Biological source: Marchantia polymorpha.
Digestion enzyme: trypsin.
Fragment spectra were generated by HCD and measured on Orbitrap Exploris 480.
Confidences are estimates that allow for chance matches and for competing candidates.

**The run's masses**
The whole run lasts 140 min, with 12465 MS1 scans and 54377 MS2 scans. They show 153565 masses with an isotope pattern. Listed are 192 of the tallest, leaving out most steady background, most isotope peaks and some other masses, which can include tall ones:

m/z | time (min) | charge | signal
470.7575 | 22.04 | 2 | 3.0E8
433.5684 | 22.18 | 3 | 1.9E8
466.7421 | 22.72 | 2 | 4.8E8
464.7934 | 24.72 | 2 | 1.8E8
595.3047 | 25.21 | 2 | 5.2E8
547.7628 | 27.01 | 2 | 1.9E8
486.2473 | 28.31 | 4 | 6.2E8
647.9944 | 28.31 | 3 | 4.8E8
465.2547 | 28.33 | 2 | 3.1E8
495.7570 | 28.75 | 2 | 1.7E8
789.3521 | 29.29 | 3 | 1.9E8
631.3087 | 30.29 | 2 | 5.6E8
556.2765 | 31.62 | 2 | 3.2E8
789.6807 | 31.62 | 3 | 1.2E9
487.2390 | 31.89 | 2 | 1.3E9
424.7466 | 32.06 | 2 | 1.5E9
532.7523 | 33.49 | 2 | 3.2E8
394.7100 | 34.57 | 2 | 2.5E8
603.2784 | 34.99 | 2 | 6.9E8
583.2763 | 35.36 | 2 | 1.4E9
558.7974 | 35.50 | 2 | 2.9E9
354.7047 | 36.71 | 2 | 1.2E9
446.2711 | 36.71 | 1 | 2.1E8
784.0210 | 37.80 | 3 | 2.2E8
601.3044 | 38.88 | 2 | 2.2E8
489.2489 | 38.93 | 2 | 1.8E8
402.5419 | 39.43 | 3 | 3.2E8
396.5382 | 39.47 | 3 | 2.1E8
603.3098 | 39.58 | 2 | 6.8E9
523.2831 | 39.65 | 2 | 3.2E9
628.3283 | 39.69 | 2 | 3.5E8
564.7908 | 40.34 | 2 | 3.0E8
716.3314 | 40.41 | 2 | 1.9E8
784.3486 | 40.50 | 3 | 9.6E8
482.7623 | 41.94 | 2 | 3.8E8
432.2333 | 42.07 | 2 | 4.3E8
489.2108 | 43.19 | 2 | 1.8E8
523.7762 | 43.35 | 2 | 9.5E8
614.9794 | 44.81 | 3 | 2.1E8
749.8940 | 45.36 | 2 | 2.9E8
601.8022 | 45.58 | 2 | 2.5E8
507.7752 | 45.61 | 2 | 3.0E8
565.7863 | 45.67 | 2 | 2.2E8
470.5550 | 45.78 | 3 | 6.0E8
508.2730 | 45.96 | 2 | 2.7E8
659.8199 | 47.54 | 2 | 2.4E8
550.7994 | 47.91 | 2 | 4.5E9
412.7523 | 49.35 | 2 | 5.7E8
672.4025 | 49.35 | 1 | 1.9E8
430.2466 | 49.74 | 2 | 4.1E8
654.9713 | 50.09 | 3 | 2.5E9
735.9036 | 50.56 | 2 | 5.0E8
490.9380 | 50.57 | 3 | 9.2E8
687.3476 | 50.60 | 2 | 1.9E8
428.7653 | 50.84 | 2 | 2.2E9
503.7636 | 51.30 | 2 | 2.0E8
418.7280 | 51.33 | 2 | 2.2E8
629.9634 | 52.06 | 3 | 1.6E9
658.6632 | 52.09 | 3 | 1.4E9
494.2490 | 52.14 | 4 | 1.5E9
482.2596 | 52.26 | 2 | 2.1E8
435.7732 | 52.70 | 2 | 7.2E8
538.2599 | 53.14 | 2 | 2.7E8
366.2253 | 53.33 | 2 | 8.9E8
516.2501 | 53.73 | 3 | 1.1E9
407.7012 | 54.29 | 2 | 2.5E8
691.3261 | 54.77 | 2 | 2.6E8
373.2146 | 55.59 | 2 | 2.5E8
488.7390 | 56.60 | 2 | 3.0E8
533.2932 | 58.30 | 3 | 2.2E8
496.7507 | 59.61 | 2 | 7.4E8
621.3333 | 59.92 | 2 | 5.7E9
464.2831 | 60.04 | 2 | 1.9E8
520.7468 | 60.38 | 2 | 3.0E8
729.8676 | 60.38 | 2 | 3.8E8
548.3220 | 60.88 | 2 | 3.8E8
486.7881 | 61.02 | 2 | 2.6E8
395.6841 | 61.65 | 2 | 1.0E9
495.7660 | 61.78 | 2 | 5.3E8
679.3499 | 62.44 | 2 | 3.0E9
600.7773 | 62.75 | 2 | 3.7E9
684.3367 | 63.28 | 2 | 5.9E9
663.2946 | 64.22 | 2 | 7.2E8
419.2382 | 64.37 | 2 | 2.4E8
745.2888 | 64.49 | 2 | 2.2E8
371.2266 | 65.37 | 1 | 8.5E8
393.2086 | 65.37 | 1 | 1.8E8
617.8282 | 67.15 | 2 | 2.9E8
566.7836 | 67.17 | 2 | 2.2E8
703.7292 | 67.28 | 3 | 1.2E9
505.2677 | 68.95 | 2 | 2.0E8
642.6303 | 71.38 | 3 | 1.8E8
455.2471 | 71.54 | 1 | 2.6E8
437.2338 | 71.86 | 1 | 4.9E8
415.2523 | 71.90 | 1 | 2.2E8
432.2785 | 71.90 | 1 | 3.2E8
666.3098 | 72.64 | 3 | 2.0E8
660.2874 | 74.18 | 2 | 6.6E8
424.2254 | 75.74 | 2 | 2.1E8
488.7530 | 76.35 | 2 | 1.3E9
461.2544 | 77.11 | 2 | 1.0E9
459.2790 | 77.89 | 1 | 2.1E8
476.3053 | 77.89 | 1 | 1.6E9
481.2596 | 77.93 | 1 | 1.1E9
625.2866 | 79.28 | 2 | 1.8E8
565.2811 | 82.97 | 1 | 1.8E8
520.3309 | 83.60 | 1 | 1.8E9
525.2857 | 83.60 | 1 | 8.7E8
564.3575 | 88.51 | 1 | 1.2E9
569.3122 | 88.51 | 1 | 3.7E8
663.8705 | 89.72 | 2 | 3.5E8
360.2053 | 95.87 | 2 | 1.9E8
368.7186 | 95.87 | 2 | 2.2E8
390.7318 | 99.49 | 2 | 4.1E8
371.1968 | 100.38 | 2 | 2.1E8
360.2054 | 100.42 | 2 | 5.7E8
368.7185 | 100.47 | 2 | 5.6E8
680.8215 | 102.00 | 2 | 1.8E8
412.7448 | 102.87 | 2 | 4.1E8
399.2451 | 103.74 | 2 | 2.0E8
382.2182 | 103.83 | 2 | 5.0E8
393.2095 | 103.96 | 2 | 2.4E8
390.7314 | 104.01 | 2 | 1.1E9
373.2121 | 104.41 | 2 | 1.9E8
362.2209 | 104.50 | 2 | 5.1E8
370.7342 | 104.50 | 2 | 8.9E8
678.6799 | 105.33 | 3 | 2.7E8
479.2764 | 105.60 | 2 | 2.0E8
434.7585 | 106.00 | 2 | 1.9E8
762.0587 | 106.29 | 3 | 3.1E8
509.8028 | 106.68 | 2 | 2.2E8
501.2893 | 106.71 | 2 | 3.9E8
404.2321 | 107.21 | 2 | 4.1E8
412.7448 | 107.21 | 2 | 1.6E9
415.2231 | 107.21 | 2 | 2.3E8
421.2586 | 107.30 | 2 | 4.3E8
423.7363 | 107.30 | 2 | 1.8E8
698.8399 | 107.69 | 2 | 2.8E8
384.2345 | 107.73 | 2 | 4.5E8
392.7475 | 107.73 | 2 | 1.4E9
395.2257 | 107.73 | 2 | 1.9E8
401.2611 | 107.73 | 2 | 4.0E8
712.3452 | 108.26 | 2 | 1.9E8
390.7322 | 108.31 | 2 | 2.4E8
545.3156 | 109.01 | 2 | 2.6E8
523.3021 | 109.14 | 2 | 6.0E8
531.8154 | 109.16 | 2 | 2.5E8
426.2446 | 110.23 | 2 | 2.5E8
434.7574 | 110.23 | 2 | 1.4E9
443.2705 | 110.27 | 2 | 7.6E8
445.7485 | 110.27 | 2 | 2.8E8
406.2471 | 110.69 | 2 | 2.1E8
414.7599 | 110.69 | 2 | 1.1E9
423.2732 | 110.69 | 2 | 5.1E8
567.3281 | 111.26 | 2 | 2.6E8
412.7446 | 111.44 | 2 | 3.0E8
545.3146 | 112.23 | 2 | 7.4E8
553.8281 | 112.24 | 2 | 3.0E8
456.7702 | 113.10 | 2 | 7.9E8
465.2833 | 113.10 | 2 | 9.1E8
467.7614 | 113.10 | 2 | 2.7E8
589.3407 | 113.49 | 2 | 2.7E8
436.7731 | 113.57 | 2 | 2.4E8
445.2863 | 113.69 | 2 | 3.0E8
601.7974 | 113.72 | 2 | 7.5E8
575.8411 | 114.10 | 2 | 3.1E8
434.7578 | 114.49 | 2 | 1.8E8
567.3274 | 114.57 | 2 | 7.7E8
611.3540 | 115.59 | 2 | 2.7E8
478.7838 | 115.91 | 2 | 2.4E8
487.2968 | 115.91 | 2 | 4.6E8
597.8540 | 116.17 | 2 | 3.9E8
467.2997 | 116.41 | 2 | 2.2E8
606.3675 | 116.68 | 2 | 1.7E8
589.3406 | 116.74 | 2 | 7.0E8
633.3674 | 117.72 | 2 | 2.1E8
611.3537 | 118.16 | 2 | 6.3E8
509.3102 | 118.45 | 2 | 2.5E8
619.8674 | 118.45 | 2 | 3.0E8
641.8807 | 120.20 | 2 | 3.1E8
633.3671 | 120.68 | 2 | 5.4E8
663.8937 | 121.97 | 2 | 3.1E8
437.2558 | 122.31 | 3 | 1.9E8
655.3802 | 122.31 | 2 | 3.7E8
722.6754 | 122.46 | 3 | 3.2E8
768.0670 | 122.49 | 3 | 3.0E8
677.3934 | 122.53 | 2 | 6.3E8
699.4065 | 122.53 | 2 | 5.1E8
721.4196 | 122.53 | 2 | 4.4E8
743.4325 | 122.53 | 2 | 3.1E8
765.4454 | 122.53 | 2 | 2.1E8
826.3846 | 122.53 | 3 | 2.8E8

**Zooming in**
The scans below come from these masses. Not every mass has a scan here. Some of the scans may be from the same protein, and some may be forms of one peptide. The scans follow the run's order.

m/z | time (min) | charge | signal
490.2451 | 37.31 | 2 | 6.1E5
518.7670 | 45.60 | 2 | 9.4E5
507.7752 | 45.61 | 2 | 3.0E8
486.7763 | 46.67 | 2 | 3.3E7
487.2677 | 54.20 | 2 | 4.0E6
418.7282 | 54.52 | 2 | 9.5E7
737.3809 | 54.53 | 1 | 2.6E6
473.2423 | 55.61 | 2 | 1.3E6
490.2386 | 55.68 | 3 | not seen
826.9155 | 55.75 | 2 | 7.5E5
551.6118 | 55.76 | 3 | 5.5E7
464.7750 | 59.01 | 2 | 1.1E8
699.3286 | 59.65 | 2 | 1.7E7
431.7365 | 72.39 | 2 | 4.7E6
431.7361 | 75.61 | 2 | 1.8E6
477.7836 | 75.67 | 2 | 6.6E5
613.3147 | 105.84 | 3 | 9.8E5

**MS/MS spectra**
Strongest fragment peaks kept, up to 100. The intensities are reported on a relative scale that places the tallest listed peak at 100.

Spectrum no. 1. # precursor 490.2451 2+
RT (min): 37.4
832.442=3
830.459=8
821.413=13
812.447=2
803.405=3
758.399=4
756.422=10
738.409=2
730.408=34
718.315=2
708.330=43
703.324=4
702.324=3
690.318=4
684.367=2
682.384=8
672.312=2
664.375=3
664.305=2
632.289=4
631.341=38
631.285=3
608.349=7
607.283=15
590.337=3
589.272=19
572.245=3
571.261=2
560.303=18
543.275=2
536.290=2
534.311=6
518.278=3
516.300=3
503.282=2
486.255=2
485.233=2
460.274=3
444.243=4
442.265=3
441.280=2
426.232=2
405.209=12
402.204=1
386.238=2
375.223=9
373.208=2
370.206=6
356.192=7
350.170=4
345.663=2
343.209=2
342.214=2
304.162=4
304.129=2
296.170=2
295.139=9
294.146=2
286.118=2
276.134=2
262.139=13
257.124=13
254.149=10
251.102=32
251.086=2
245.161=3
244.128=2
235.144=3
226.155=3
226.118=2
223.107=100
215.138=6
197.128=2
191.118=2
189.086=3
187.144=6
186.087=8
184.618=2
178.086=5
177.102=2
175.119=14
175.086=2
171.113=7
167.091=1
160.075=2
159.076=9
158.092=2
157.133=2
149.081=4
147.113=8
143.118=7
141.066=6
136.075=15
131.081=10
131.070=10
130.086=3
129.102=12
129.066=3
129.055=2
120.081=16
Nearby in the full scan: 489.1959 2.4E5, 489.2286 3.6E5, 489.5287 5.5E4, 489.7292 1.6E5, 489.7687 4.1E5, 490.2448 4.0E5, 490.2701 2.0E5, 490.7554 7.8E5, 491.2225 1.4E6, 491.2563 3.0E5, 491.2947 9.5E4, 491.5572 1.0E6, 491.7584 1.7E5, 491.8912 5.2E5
Peak annotations: y1 +R 175.119; y2 +E 304.162; y3 +T 405.209; y4 +W[Oxidation] 607.283; y5 +T 708.330; y6 +L 821.413; b2 +GT 159.076; b4 +LT 373.208; y1-NH3 158.092; y4-H2O 589.272; y4-H2O^2+ 295.139; y5-H2O 690.318; y5-H2O^2+ 345.663; y6-H2O 803.405; y6-H2O^2+ 402.204; b2-H2O 141.066; b3-H2O 254.149; a2 131.081
Sequence: GTLTW[Oxidation]TER, fairly confident
Protein: non-specific serine/threonine protein kinase (Mp_4g18390, A0AAF6BB89)

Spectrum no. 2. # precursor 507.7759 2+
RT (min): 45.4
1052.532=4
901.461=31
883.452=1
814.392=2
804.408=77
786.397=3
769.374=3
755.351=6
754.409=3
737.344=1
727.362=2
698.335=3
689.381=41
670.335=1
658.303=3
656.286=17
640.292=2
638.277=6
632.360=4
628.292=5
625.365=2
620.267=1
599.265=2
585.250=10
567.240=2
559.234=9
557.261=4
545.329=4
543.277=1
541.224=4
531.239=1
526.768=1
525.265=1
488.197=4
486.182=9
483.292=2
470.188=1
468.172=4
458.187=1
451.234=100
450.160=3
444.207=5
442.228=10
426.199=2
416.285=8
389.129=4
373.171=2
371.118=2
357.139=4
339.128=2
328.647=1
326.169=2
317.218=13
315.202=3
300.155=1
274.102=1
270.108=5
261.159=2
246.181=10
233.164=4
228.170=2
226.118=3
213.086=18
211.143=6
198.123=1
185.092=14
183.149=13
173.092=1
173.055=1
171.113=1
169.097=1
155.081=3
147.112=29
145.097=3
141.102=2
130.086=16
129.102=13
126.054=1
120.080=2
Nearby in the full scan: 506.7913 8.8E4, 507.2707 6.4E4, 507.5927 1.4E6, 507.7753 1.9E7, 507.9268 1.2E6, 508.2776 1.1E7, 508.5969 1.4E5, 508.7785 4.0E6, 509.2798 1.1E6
Peak annotations: y1 +K 147.112; y2 +V 246.181; y3 +A 317.218; y4 +V 416.285; y5 +E 545.329; y6 +S 632.360; y7 +G 689.381; y8 +D 804.408; y9 +P 901.461; y9^2+ 451.234; b2 +LP 211.143; b3 +D 326.169; b6 +GSE 599.265; b7 +V 698.335; b8 +A 769.374; y1-H2O 129.102; y1-NH3 130.086; y2-H2O 228.170; y8-H2O 786.397; y9-H2O 883.452; y9-H2O^2+ 442.228; a2 183.149; a7 670.335; int(VA) 171.113; int(DG) 173.055; int(PD-CO) 185.092; int(PD) 213.086; int(PDG) 270.108; int(GSE) 274.102; int(EVA) 300.155; int(PDGS) 357.139; int(GSEV) 373.171; int(DGSE) 389.129; int(PDGSE) 486.182; int(PDGSEV) 585.250
Sequence: LPDGSEVAVK, confident
Protein: non-specific serine/threonine protein kinase (Mp_4g18390, A0AAF6BB89)

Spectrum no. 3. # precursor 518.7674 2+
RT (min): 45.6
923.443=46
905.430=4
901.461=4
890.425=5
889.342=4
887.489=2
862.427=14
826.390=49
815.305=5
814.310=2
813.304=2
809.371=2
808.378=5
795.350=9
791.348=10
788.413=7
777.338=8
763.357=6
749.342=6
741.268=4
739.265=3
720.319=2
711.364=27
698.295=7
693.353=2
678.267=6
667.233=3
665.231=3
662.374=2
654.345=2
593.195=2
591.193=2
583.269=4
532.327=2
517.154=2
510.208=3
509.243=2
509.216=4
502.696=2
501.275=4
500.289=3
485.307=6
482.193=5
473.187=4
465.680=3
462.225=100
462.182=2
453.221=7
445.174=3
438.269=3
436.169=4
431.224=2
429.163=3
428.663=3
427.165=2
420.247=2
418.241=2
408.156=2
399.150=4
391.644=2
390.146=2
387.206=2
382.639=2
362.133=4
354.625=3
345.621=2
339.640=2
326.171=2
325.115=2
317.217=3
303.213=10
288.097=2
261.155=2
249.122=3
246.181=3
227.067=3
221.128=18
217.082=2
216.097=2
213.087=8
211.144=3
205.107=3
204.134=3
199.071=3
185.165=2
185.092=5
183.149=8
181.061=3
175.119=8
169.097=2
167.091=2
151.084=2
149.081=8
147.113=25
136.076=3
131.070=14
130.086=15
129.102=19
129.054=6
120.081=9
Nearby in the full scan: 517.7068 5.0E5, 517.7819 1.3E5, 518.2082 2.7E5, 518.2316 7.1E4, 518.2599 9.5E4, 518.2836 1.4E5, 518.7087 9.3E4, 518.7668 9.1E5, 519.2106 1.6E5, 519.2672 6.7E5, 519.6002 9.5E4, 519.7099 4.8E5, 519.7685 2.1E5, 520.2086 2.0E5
Relative to scan 2, the neutral mass is about 21.98 Da heavier. Shared peaks include that scan's b2, b3, y1, y2 and y3. Moved by the same mass: scan 2's b7 to 720.319, b8 to 791.348, y6 to 654.345, y7 to 711.364, y8 to 826.390.
Peak annotations: y1 +K 147.113; y2 +V 246.181; y3 +A 317.217; y6 +SE[Cation:Na]V 654.345; y7 +G 711.364; y8 +D 826.390; y9 +P 923.443; y9^2+ 462.225; b2 +LP 211.144; b3 +D 326.171; b7 720.319; b8 +A 791.348; b9 +V 890.425; y1-H2O 129.102; y1-NH3 130.086; y7-H2O 693.353; y8-H2O 808.378; y8-NH3 809.371; y9-H2O 905.430; y9-H2O^2+ 453.221; a2 183.149; a8 763.357; a9 862.427; int(PD-CO) 185.092; int(PD) 213.087
Sequence: LPDGSEVAVK and a sodium ion in place of a proton (+21.982 Da), position not fixed by the fragments, fairly confident
Protein: non-specific serine/threonine protein kinase (Mp_4g18390, A0AAF6BB89)

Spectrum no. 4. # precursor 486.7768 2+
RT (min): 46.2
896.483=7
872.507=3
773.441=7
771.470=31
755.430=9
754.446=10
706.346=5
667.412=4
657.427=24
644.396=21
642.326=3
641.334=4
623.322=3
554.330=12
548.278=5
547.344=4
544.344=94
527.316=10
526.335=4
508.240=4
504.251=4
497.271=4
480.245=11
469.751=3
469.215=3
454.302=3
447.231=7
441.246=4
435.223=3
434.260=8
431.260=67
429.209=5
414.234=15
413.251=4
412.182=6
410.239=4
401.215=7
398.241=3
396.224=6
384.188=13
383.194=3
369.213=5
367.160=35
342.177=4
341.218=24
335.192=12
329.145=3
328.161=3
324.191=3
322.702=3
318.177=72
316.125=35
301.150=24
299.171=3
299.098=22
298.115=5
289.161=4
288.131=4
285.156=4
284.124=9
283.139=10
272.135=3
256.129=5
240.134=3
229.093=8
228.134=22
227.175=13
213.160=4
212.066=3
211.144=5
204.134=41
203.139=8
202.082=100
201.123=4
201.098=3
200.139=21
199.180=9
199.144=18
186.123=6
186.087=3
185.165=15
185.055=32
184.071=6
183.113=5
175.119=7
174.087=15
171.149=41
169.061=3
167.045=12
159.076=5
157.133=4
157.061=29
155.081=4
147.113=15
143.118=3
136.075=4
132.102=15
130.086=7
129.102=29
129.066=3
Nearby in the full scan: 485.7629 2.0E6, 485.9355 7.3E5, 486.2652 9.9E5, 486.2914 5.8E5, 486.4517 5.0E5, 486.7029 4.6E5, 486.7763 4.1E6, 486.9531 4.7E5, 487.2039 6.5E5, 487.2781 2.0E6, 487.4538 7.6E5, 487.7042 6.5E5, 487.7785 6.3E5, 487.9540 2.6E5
Peak annotations: y1 +K 147.113; y2 +G 204.134; y3 +N 318.177; y4 +L 431.260; y5 +L 544.344; y6 +I 657.427; y7 +N 771.470; b2 +SN 202.082; b3 +N 316.125; b4 +I 429.209; y1-H2O 129.102; y1-NH3 130.086; y2-H2O 186.123; y3-NH3 301.150; y4-H2O 413.251; y4-NH3 414.234; y5-NH3 527.316; y7-NH3 754.446; b2-H2O 184.071; b2-NH3 185.055; b3-H2O 298.115; b3-NH3 299.098; b4-NH3 412.182; a2 174.087; a3 288.131; a4 401.215; int(IL-CO) 199.180; int(NI-CO) 200.139; int(NN-CO) 201.098; int(IL) 227.175; int(NI) 228.134; int(NN) 229.093; int(LNG) 285.156; int(NIL) 341.218; int(NNI) 342.177; int(LLNG) 398.241; int(NILL) 454.302
Sequence: SNNILLNGK, confident
Protein: non-specific serine/threonine protein kinase (Mp_4g18390, A0AAF6BB89)
Likely co-fragmented peptide: VVEPLVSTK, 2+, precursor 486.29. Ions: b2 199.144; y3 335.192; y4 434.260; y5 547.344; y6 644.396; y7 773.441; y8 872.507

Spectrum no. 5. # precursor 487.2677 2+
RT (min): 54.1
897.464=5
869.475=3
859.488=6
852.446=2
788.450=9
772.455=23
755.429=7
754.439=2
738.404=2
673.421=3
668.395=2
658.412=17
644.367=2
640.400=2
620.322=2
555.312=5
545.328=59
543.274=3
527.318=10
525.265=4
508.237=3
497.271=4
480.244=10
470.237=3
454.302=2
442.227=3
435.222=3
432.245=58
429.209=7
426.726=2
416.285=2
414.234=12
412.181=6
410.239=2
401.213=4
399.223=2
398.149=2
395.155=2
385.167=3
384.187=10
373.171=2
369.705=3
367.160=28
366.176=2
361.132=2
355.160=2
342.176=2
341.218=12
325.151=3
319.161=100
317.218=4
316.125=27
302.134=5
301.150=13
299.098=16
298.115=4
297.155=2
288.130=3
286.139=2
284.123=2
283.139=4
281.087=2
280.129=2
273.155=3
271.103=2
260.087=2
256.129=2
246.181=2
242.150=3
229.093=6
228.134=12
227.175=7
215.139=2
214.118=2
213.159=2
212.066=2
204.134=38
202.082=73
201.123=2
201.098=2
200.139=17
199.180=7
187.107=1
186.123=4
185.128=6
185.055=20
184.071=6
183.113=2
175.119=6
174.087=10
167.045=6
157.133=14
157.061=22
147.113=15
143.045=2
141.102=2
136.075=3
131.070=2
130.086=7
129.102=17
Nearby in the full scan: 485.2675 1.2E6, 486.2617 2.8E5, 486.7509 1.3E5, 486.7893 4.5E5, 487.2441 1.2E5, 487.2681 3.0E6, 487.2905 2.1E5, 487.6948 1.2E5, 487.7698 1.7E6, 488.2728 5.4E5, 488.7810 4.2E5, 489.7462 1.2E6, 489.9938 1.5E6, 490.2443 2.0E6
Against scan 4, the neutral mass is about 0.98 Da heavier. Shared peaks include scan 4's b2, b3, b4, y1 and y2. Moved by the same mass: scan 4's y3 to 319.161, y4 to 432.245, y5 to 545.328, y6 to 658.412, y7 to 772.455.
Peak annotations: y1 +K 147.113; y2 +G 204.134; y3 +N[Deamidated] 319.161; y4 +L 432.245; y5 +L 545.328; y6 +I 658.412; y7 +N 772.455; b2 +SN 202.082; b3 +N 316.125; b4 +I 429.209; y1-H2O 129.102; y1-NH3 130.086; y2-H2O 186.123; y2-NH3 187.107; y3-H2O 301.150; y3-NH3 302.134; y4-H2O 414.234; y7-NH3 755.429; y8-NH3 869.475; b2-H2O 184.071; b2-NH3 185.055; b3-H2O 298.115; b3-NH3 299.098; b4-NH3 412.181; b5-NH3 525.265; a2 174.087; a3 288.130; a4 401.213; int(IL-CO) 199.180; int(NI-CO) 200.139; int(NN-CO) 201.098; int(IL) 227.175; int(NI) 228.134; int(NN) 229.093; int(LN[Deamidated]G) 286.139; int(NIL) 341.218; int(NNI) 342.176; int(LLN[Deamidated]G) 399.223; int(NILL) 454.302
Sequence: SNNILLN[Deamidated]GK, confident
Protein: non-specific serine/threonine protein kinase (Mp_4g18390, A0AAF6BB89)

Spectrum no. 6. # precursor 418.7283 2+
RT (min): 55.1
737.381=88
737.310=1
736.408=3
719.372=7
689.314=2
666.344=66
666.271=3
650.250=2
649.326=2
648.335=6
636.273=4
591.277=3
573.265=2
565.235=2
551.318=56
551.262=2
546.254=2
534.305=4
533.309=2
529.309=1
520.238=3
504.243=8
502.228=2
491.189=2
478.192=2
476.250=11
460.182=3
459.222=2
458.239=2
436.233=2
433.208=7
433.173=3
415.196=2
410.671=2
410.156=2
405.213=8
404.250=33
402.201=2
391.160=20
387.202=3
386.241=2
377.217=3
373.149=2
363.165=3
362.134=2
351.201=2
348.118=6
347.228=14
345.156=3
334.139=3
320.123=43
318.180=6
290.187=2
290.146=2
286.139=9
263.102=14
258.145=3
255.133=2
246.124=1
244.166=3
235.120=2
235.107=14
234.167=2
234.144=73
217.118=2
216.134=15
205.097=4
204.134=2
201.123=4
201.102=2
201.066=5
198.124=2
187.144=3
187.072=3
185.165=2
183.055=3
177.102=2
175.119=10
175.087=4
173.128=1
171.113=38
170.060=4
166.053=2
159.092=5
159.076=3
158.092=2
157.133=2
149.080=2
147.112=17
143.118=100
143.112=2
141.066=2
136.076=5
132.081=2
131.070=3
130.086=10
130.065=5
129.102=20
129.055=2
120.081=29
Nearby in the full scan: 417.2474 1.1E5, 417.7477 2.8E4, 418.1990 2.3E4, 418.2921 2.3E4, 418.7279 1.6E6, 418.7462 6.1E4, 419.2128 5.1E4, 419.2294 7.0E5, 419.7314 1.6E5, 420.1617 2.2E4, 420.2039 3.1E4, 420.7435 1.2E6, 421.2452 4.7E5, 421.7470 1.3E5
Peak annotations: y1 +K 147.112; y2 +S 234.144; y3 +L 347.228; y4 +G 404.250; y5 +F 551.318; y6 +D 666.344; y7 +A 737.381; b2 +VA 171.113; b3 +D 286.139; b4 +F 433.208; y1-H2O 129.102; y1-NH3 130.086; y2-H2O 216.134; y2-NH3 217.118; y4-H2O 386.241; y5-H2O 533.309; y6-H2O 648.335; y7-H2O 719.372; b4-H2O 415.196; a2 143.118; a3 258.145; a4 405.213; int(AD-CO) 159.076; int(LS-CO) 173.128; int(FG-CO) 177.102; int(AD) 187.072; int(LS) 201.123; int(FG) 205.097; int(DF-CO) 235.107; int(DF) 263.102; int(FGL) 318.180; int(DFG) 320.123; int(ADF) 334.139; int(ADFG) 391.160; imm F 120.081
Sequence: VADFGLSK, tentative / VADFGISK, tentative
Protein: non-specific serine/threonine protein kinase (Mp_4g18390, A0AAF6BB89)

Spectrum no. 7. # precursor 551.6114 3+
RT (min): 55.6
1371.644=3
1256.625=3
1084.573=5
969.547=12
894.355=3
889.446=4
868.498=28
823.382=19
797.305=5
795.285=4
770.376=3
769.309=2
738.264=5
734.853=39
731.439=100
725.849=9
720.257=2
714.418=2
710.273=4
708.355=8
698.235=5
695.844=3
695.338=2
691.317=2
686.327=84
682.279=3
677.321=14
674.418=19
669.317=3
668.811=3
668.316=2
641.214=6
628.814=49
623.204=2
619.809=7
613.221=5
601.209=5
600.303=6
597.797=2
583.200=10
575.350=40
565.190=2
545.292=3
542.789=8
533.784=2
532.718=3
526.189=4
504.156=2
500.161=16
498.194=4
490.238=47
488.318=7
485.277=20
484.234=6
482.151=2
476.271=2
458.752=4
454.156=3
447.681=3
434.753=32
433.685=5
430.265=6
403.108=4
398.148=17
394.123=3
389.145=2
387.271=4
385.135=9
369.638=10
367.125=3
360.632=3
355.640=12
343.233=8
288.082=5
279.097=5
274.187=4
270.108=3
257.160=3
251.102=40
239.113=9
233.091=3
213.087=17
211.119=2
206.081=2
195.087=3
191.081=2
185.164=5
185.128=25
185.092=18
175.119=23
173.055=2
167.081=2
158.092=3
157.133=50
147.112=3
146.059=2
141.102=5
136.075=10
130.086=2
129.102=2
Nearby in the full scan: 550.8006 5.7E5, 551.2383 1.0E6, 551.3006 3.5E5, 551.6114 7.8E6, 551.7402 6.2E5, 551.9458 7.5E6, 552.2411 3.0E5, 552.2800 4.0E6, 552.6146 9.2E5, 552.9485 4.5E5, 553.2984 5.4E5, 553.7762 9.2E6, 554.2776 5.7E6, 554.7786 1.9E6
Peak annotations: y1 +R 175.119; y2 +V 274.187; y3 +L 387.271; y4 +T 488.318; y5 +S 575.350; y6 +V 674.418; y7 +G 731.439; y8 +H 868.498; y8^2+ 434.753; y9 +T 969.547; y9^2+ 485.277; y10 +D 1084.573; y10^2+ 542.789; y11^2+ +D 600.303; y12 +G 1256.625; y12^2+ 628.814; y13 +D 1371.644; y13^2+ 686.327; y14^2+ +P 734.853; y14^3+ 490.238; y15^2+ +A 770.376; b2 +LA 185.128; y1-NH3 158.092; y2-NH3 257.160; y7-NH3 714.418; y9-H2O^2+ 476.271; y10-H2O^2+ 533.784; y12-H2O^2+ 619.809; y13-H2O^2+ 677.321; y14-H2O^2+ 725.849; a2 157.133; int(DG) 173.055; int(PD-CO) 185.092; int(HG) 195.087; int(TH-CO) 211.119; int(PD) 213.087; int(TH) 239.113; int(PDG) 270.108; int(DGD) 288.082; int(PDGD) 385.135; int(DGDD) 403.108; int(PDGDD) 500.161; int(PDGDDT) 601.209
Sequence: LAPDGDDTHGVSTLVR, confident
Protein: non-specific serine/threonine protein kinase (Mp_4g18390, A0AAF6BB89)
Likely co-fragmented peptide: DYDYDSPVK, 2+, precursor 551.24. Ions: y1 147.112; b2 279.097; y3 343.233; b3 394.123; y4 430.265; y5 545.292; y6 708.355; y7 823.382

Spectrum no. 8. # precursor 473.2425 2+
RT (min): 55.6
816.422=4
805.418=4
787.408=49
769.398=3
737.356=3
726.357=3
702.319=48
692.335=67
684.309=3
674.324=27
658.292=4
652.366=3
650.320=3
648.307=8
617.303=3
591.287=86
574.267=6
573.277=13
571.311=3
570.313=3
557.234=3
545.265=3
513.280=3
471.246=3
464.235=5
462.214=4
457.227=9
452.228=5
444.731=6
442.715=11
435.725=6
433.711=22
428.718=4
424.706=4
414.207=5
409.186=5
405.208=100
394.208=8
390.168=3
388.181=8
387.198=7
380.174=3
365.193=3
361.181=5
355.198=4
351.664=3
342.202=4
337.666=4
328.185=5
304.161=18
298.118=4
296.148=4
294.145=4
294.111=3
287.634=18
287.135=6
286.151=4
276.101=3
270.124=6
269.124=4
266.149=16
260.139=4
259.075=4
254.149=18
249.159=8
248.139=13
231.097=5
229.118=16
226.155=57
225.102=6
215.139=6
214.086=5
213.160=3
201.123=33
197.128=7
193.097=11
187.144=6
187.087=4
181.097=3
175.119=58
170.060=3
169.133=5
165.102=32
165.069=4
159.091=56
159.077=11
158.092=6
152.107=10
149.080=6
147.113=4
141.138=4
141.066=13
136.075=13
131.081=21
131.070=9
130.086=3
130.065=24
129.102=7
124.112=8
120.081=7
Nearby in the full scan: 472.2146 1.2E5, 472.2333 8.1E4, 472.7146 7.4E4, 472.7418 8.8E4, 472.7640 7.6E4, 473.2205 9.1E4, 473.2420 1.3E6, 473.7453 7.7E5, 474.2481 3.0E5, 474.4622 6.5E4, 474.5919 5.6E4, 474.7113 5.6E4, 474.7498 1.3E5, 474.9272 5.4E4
Relative to scan 1, this peptide measures about 34.01 Da lighter. Recurring here: that scan's b2, y1, y2 and y3. Moved by the same mass: scan 1's y5 to 674.324, y6 to 787.408.
Peak annotations: y1 +R 175.119; y2 +E 304.161; y3 +T 405.208; y4 +W 591.287; y4^2+ 296.148; y5 +T[Dehydrated] 674.324; y5^2+ 337.666; y6 +L 787.408; y6^2+ 394.208; y7^2+ +T 444.731; b2 +GT 159.077; b4 +LT[Dehydrated] 355.198; y1-NH3 158.092; y2-H2O 286.151; y2-NH3 287.135; y3-H2O 387.198; y3-NH3 388.181; y4-H2O 573.277; y4-NH3 574.267; y4-NH3^2+ 287.634; y6-H2O 769.398; y7-H2O^2+ 435.725; b2-H2O 141.066; b3-H2O 254.149; a2 131.081; precursor-H2O^2+ 464.235; int(LT[Dehydrated]-CO) 169.133; int(TL-CO) 187.144; int(LT[Dehydrated]) 197.128; int(TL) 215.139; int(TE) 231.097; int(T[Dehydrated]W) 270.124; imm W 159.091
Sequence: GTLT[Dehydrated]WTER, fairly confident
Protein: non-specific serine/threonine protein kinase (Mp_4g18390, A0AAF6BB89)

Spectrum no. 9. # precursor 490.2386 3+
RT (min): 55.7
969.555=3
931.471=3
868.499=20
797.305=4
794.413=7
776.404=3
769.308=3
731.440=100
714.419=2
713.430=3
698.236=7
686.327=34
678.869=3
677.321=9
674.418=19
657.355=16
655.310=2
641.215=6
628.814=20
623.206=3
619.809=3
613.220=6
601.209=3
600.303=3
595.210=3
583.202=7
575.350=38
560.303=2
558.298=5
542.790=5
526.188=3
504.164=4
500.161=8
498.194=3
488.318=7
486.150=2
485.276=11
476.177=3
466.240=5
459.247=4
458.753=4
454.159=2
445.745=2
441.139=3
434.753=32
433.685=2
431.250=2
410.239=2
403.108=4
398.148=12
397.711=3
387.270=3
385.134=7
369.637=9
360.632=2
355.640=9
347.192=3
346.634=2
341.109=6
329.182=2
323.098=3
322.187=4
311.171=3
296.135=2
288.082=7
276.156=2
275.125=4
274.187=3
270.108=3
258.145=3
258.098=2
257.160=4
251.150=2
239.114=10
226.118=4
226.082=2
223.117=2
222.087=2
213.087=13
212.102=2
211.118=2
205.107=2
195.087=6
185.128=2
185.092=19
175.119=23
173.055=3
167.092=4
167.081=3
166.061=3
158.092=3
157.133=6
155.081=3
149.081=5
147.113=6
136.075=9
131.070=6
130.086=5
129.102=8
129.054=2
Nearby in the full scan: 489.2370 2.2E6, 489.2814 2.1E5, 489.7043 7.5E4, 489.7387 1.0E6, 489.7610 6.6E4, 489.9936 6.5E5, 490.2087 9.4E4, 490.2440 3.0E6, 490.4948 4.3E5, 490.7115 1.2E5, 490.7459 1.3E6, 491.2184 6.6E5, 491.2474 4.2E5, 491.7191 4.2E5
Compared with scan 7, the neutral mass is about 184.12 Da lighter. Shared peaks include that scan's y8, y8^2+, y9, y9^2+, y10^2+, y11^2+, y12^2+ and y13^2+.
Peak annotations: y1 +R 175.119; y2 +V 274.187; y3 +L 387.270; y4 +T 488.318; y5 +S 575.350; y6 +V 674.418; y7 +G 731.440; y8 +H 868.499; y8^2+ 434.753; y9 +T 969.555; y9^2+ 485.276; y10^2+ +D 542.790; y11^2+ +D 600.303; y12^2+ +G 628.814; y13^2+ +D 686.327; b2 +PD 213.087; b3 +G 270.108; b4 +D 385.134; b5 +D 500.161; b6 +T 601.209; b7^2+ +H 369.637; b8^2+ +G 398.148; y1-NH3 158.092; y2-NH3 257.160; y7-H2O 713.430; y7-NH3 714.419; y12-H2O^2+ 619.809; y13-H2O^2+ 677.321; b6-H2O 583.202; b7-H2O^2+ 360.632; a2 185.092; int(HG-CO) 167.092; int(DG) 173.055; int(HG) 195.087; int(TH-CO) 211.118; int(TH) 239.114; int(DGD) 288.082; int(THG) 296.135; int(DGDD) 403.108
Sequence: PDGDDTHGVSTLVR, confident
Protein: non-specific serine/threonine protein kinase (Mp_4g18390, A0AAF6BB89)

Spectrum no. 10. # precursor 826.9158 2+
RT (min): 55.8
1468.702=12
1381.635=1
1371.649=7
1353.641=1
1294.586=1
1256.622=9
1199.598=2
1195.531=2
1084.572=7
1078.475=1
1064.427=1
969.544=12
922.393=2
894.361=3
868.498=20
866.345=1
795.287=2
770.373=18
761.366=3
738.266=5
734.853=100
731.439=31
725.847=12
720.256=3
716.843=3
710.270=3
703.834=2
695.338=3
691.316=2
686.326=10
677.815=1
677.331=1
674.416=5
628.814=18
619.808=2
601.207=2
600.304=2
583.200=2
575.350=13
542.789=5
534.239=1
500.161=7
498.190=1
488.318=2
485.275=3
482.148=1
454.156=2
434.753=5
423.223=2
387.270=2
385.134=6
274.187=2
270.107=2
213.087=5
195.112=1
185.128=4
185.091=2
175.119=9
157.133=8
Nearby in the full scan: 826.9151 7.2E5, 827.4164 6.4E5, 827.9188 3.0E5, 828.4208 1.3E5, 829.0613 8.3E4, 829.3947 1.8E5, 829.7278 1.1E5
The same neutral mass as scan 7, in a different charge state and at about the same time. Shared peaks include that scan's y10^2+, y11^2+, y12, y12^2+, y13, y13^2+, y14^2+ and y15^2+.
Peak annotations: y1 +R 175.119; y2 +V 274.187; y3 +L 387.270; y4 +T 488.318; y5 +S 575.350; y6 +V 674.416; y7 +G 731.439; y8 +H 868.498; y8^2+ 434.753; y9 +T 969.544; y9^2+ 485.275; y10 +D 1084.572; y10^2+ 542.789; y11 +D 1199.598; y11^2+ 600.304; y12 +G 1256.622; y12^2+ 628.814; y13 +D 1371.649; y13^2+ 686.326; y14 +P 1468.702; y14^2+ 734.853; y15^2+ +A 770.373; b2 +LA 185.128; b9 922.393; b11 +GV 1078.475; y12-H2O^2+ 619.808; y13-H2O 1353.641; y13-NH3^2+ 677.815; y14-H2O^2+ 725.847; y15-H2O^2+ 761.366; a2 157.133; int(PD-CO) 185.091; int(PD) 213.087; int(PDG) 270.107; int(PDGD) 385.134; int(PDGDD) 500.161; int(PDGDDT) 601.207
Sequence: LAPDGDDTHGVSTLVR, confident
Protein: non-specific serine/threonine protein kinase (Mp_4g18390, A0AAF6BB89)

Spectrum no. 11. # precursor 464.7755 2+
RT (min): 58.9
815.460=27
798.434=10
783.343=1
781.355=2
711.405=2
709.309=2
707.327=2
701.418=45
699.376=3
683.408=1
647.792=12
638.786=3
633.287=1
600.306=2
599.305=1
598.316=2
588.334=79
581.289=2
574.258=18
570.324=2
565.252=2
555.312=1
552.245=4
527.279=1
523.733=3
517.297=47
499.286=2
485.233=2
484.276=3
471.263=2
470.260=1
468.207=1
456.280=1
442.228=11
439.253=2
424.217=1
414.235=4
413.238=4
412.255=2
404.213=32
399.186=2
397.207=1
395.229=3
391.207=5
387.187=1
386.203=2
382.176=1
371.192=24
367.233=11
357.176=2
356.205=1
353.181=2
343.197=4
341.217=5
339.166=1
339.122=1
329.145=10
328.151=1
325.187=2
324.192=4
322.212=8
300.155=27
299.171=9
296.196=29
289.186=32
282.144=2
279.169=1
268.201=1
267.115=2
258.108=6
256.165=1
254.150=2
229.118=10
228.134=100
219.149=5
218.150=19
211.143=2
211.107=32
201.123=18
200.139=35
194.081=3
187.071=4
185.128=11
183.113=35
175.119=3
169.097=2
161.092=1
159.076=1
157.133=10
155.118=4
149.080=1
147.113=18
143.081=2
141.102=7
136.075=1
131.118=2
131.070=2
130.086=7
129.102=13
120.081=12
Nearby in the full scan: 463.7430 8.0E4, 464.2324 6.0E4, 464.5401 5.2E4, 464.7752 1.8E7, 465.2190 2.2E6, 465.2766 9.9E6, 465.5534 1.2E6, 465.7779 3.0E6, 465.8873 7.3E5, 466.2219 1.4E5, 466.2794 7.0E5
Peak annotations: y1 +K 147.113; y2 +A 218.150; y3 +A 289.186; y4 +D 404.213; y5 +I 517.297; y6 +A 588.334; y7 +I 701.418; y8 +N 815.460; b2 +LN 228.134; b3 +I 341.217; b4 +A 412.255; b7 +IDA 711.405; y1-H2O 129.102; y1-NH3 130.086; y2-NH3 201.123; y4-H2O 386.203; y4-NH3 387.187; y5-H2O 499.286; y6-H2O 570.324; y7-H2O 683.408; y8-NH3 798.434; b2-NH3 211.107; b3-NH3 324.192; b4-NH3 395.229; a2 200.139; int(AA) 143.081; int(IA-CO) 157.133; int(DA-CO) 159.076; int(IA) 185.128; int(DA) 187.071; int(ID) 229.118; int(DAA) 258.108; int(NIA) 299.171; int(AID) 300.155; int(AIDA) 371.192; int(IAID) 413.238
Sequence: LNIAIDAAK, fairly confident / LNIALDAAK, doubtful
Protein: non-specific serine/threonine protein kinase (Mp_4g18390, A0AAF6BB89)

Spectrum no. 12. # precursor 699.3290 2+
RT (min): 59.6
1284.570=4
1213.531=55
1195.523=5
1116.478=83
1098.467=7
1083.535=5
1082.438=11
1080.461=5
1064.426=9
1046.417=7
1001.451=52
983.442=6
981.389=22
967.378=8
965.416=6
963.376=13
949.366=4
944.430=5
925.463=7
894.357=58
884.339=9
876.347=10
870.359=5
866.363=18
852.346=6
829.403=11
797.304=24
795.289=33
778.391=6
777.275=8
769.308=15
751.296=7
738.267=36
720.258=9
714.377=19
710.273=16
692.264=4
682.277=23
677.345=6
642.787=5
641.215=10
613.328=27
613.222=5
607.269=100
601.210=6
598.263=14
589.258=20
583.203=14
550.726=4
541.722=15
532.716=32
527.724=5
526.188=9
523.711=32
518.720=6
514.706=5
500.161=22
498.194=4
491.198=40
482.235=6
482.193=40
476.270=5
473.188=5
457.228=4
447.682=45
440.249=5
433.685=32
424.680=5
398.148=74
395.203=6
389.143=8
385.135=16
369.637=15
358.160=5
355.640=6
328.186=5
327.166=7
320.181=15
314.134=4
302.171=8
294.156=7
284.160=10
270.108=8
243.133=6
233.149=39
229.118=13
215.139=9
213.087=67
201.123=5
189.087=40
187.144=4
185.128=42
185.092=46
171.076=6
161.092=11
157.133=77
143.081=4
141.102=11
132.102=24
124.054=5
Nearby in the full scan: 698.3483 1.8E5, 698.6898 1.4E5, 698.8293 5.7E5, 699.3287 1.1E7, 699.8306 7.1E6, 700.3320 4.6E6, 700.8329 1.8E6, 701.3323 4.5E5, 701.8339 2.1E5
Relative to scan 7, the neutral mass is about 255.17 Da lighter. Recurring here: scan 7's b2. Moved by the same mass: scan 7's y3 to 132.102 (y1 here), y4 to 233.149 (y2 here), y5 to 320.181 (y3 here), y7 to 476.270 (y5 here), y8 to 613.328 (y6 here).
Peak annotations: y1 +L 132.102; y2 +T 233.149; y3 +S 320.181; y5 +GV 476.270; y6 +H 613.328; y7 +T 714.377; y8 +D 829.403; y9 +D 944.430; y10 +G 1001.451; y11 +D 1116.478; y12 +P 1213.531; y12^2+ 607.269; y13 +A 1284.570; y13^2+ 642.787; b2 +LA 185.128; y2-H2O 215.139; y3-H2O 302.171; y10-H2O 983.442; y11-H2O 1098.467; y12-H2O 1195.523; y12-H2O^2+ 598.263; a2 157.133; int(PDG) 270.108; int(HGV) 294.156; int(PDGD) 385.135; int(THGV) 395.203; int(PDGDD) 500.161; int(PDGDDT) 601.210
Sequence: LAPDGDDTHGVSTL, confident
Protein: non-specific serine/threonine protein kinase (Mp_4g18390, A0AAF6BB89)

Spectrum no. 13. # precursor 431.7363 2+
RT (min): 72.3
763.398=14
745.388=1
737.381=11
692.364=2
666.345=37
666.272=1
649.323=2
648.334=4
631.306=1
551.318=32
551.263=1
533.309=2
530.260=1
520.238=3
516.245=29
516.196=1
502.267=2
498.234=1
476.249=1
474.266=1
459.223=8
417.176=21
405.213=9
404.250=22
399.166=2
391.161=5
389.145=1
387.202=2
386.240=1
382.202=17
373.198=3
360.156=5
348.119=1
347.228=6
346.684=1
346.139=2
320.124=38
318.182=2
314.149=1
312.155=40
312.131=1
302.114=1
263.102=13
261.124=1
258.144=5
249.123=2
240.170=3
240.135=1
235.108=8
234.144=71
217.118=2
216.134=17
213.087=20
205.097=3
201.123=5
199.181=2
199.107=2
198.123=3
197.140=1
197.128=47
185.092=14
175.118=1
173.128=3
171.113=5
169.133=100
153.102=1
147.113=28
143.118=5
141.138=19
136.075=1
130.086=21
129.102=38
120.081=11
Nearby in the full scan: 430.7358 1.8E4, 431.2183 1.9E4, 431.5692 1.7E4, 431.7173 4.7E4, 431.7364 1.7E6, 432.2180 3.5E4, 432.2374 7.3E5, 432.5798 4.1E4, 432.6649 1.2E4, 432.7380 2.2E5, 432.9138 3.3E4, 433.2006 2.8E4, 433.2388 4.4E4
Peak annotations: none made
Sequence: no reliable match

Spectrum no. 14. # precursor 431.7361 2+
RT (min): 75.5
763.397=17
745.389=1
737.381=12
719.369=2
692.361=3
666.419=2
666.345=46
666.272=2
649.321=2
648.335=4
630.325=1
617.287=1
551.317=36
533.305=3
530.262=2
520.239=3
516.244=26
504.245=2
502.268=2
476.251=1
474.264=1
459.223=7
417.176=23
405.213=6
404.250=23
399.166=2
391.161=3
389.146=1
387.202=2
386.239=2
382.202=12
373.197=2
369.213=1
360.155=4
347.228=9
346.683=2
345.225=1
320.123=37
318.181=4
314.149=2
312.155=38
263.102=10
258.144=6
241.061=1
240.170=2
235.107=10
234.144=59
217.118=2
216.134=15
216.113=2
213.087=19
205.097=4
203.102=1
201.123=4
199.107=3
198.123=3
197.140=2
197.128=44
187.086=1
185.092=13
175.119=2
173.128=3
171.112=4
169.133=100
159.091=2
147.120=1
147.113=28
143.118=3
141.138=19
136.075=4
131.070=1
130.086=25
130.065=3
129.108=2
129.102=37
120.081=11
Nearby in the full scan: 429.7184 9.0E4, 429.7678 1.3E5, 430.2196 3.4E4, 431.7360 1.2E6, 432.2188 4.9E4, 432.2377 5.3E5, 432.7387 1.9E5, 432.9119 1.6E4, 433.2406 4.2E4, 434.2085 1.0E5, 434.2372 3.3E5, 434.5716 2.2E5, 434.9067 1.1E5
Peak annotations: none made
Sequence: not identified

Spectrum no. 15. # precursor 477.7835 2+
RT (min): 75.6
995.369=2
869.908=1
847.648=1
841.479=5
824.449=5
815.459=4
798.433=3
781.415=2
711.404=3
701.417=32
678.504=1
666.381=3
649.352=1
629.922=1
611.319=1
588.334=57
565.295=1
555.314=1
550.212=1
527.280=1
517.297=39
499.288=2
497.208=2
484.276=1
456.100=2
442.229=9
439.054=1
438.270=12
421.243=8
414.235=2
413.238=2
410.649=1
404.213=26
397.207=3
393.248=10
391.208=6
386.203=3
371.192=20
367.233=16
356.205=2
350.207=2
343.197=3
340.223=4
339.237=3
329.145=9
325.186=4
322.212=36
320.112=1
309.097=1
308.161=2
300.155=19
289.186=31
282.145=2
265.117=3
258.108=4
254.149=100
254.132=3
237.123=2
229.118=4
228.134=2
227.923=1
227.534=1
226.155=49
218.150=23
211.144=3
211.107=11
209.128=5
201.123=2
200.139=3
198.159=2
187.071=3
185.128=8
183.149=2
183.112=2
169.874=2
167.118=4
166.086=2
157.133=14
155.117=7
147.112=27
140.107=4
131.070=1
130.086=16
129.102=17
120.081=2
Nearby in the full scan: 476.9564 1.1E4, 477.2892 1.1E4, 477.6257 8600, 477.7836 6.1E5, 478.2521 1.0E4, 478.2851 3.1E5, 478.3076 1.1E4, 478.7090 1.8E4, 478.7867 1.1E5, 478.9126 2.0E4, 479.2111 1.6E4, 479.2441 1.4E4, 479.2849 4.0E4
Compared with scan 11, the neutral mass is about 26.02 Da heavier. Recurring here: scan 11's y1, y2, y3, y4, y5, y6, y7 and y8. Moved by the same mass: that scan's b2 to 254.149, b3 to 367.233, b4 to 438.270.
Peak annotations: y1 +K 147.112; y2 +A 218.150; y3 +A 289.186; y4 +D 404.213; y5 +I 517.297; y6 +A 588.334; y7 +I 701.417; y8 +N 815.459; b1 +[Delta:H(2)C(2)]-L 140.107; b2 +N 254.149; b3 +I 367.233; b4 +A 438.270; b6 +ID 666.381; y1-H2O 129.102; y1-NH3 130.086; y2-H2O 200.139; y2-NH3 201.123; y4-H2O 386.203; y5-H2O 499.288; y8-NH3 798.433; b2-NH3 237.123; b3-NH3 350.207; b4-NH3 421.243; b6-NH3 649.352; a2 226.155; a3 339.237; int(IA-CO) 157.133; int(IA) 185.128; int(DA) 187.071; int(NI) 228.134; int(ID) 229.118; int(DAA) 258.108; int(AID) 300.155; int(AIDA) 371.192; int(IAID) 413.238
Sequence: [Delta:H(2)C(2)]-LNIAIDAAK, fairly confident
Protein: non-specific serine/threonine protein kinase (Mp_4g18390, A0AAF6BB89)

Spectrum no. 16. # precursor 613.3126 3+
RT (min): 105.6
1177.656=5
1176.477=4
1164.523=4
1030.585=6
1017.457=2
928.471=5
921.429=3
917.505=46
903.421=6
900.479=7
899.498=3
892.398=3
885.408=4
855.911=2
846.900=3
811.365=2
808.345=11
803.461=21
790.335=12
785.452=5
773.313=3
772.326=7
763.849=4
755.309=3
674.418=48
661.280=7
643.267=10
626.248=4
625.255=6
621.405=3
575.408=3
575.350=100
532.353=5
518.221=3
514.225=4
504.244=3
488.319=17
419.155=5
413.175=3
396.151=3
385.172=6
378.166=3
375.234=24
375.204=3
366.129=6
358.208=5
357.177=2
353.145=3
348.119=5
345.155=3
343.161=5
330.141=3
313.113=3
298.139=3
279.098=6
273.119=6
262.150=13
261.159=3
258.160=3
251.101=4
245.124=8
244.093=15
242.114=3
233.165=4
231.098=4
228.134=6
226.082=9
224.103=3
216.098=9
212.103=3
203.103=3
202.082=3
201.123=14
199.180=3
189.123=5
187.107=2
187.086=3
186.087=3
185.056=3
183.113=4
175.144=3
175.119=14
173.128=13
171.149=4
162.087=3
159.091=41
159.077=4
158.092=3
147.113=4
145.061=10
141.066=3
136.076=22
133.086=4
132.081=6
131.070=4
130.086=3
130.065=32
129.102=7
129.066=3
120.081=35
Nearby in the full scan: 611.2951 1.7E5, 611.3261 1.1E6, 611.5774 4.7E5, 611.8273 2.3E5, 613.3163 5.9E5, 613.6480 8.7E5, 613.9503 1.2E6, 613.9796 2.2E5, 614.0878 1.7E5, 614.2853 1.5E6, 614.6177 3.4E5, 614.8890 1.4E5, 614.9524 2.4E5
Peak annotations: y1 +R 175.119; y2 +S 262.150; y3 +L 375.234; y4 +L 488.319; y5 +S 575.350; y6 +V 674.418; y7 +E 803.461; y8 +N 917.505; y9 +I 1030.585; y10 +F 1177.656; b2 +SG 145.061; b3 +Q 273.119; b4 +G 330.141; b7 +TTE 661.280; b8 +F 808.345; b9 +I 921.429; b11 +NE 1164.523; y1-NH3 158.092; y3-NH3 358.208; y7-H2O 785.452; y8-H2O 899.498; y8-NH3 900.479; b4-NH3 313.113; b5-H2O 413.175; b6-H2O 514.225; b7-H2O 643.267; b8-H2O 790.335; b9-H2O 903.421; b10-H2O 1017.457; a3 245.124; int(GT-H2O) 141.066; int(GT) 159.077; int(SL-CO) 173.128; int(SL-H2O) 183.113; int(GQ) 186.087; int(VS) 187.107; int(SL) 201.123; int(TT) 203.103; int(NE-CO) 216.098; int(NE-H2O) 226.082; int(IN) 228.134; int(TE) 231.098; int(FI-CO) 233.165; int(NE) 244.093; int(FI) 261.159; int(NEV) 343.161; int(INE) 357.177; int(FIN) 375.204; int(TEF) 378.166; int(EFIN) 504.244; imm F 120.081
Sequence: SGQGTTEFINEVSLLSR, confident
Protein: non-specific serine/threonine protein kinase (Mp_4g18390, A0AAF6BB89)

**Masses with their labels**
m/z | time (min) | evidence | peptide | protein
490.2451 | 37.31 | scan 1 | GTLTW[Oxidation]TER | non-specific serine/threonine protein kinase (A0AAF6BB89)
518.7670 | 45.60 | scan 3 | LPDGSEVAVK + a sodium ion in place of a proton (+21.982 Da) (site open) | non-specific serine/threonine protein kinase (A0AAF6BB89)
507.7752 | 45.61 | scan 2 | LPDGSEVAVK | non-specific serine/threonine protein kinase (A0AAF6BB89)
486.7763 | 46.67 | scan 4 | SNNILLNGK | non-specific serine/threonine protein kinase (A0AAF6BB89)
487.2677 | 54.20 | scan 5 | SNNILLN[Deamidated]GK | non-specific serine/threonine protein kinase (A0AAF6BB89)
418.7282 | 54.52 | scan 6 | VADFGLSK (I or L uncertain) | non-specific serine/threonine protein kinase (A0AAF6BB89)
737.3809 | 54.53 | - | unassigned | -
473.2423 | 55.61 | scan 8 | GTLT[Dehydrated]WTER | non-specific serine/threonine protein kinase (A0AAF6BB89)
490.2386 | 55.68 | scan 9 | PDGDDTHGVSTLVR | non-specific serine/threonine protein kinase (A0AAF6BB89)
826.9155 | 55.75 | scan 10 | LAPDGDDTHGVSTLVR | non-specific serine/threonine protein kinase (A0AAF6BB89)
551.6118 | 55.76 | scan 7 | LAPDGDDTHGVSTLVR | non-specific serine/threonine protein kinase (A0AAF6BB89)
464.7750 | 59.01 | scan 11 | LNIAIDAAK | non-specific serine/threonine protein kinase (A0AAF6BB89)
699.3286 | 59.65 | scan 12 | LAPDGDDTHGVSTL | non-specific serine/threonine protein kinase (A0AAF6BB89)
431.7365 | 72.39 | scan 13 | unassigned | -
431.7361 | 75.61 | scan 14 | unassigned | -
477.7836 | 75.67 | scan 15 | [Delta:H(2)C(2)]-LNIAIDAAK | non-specific serine/threonine protein kinase (A0AAF6BB89)
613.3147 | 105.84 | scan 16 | SGQGTTEFINEVSLLSR | non-specific serine/threonine protein kinase (A0AAF6BB89)

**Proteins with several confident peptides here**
- Scans 1, 2, 3, 4, 5, 6, 7, 8, 9, 10, 11, 12, 15 and 16: 9 peptides of non-specific serine/threonine protein kinase (Mp_4g18390, A0AAF6BB89). These scans cover residues 644-653, 659-675, 717-733, 753-761 and 766-789 of its 983 residues.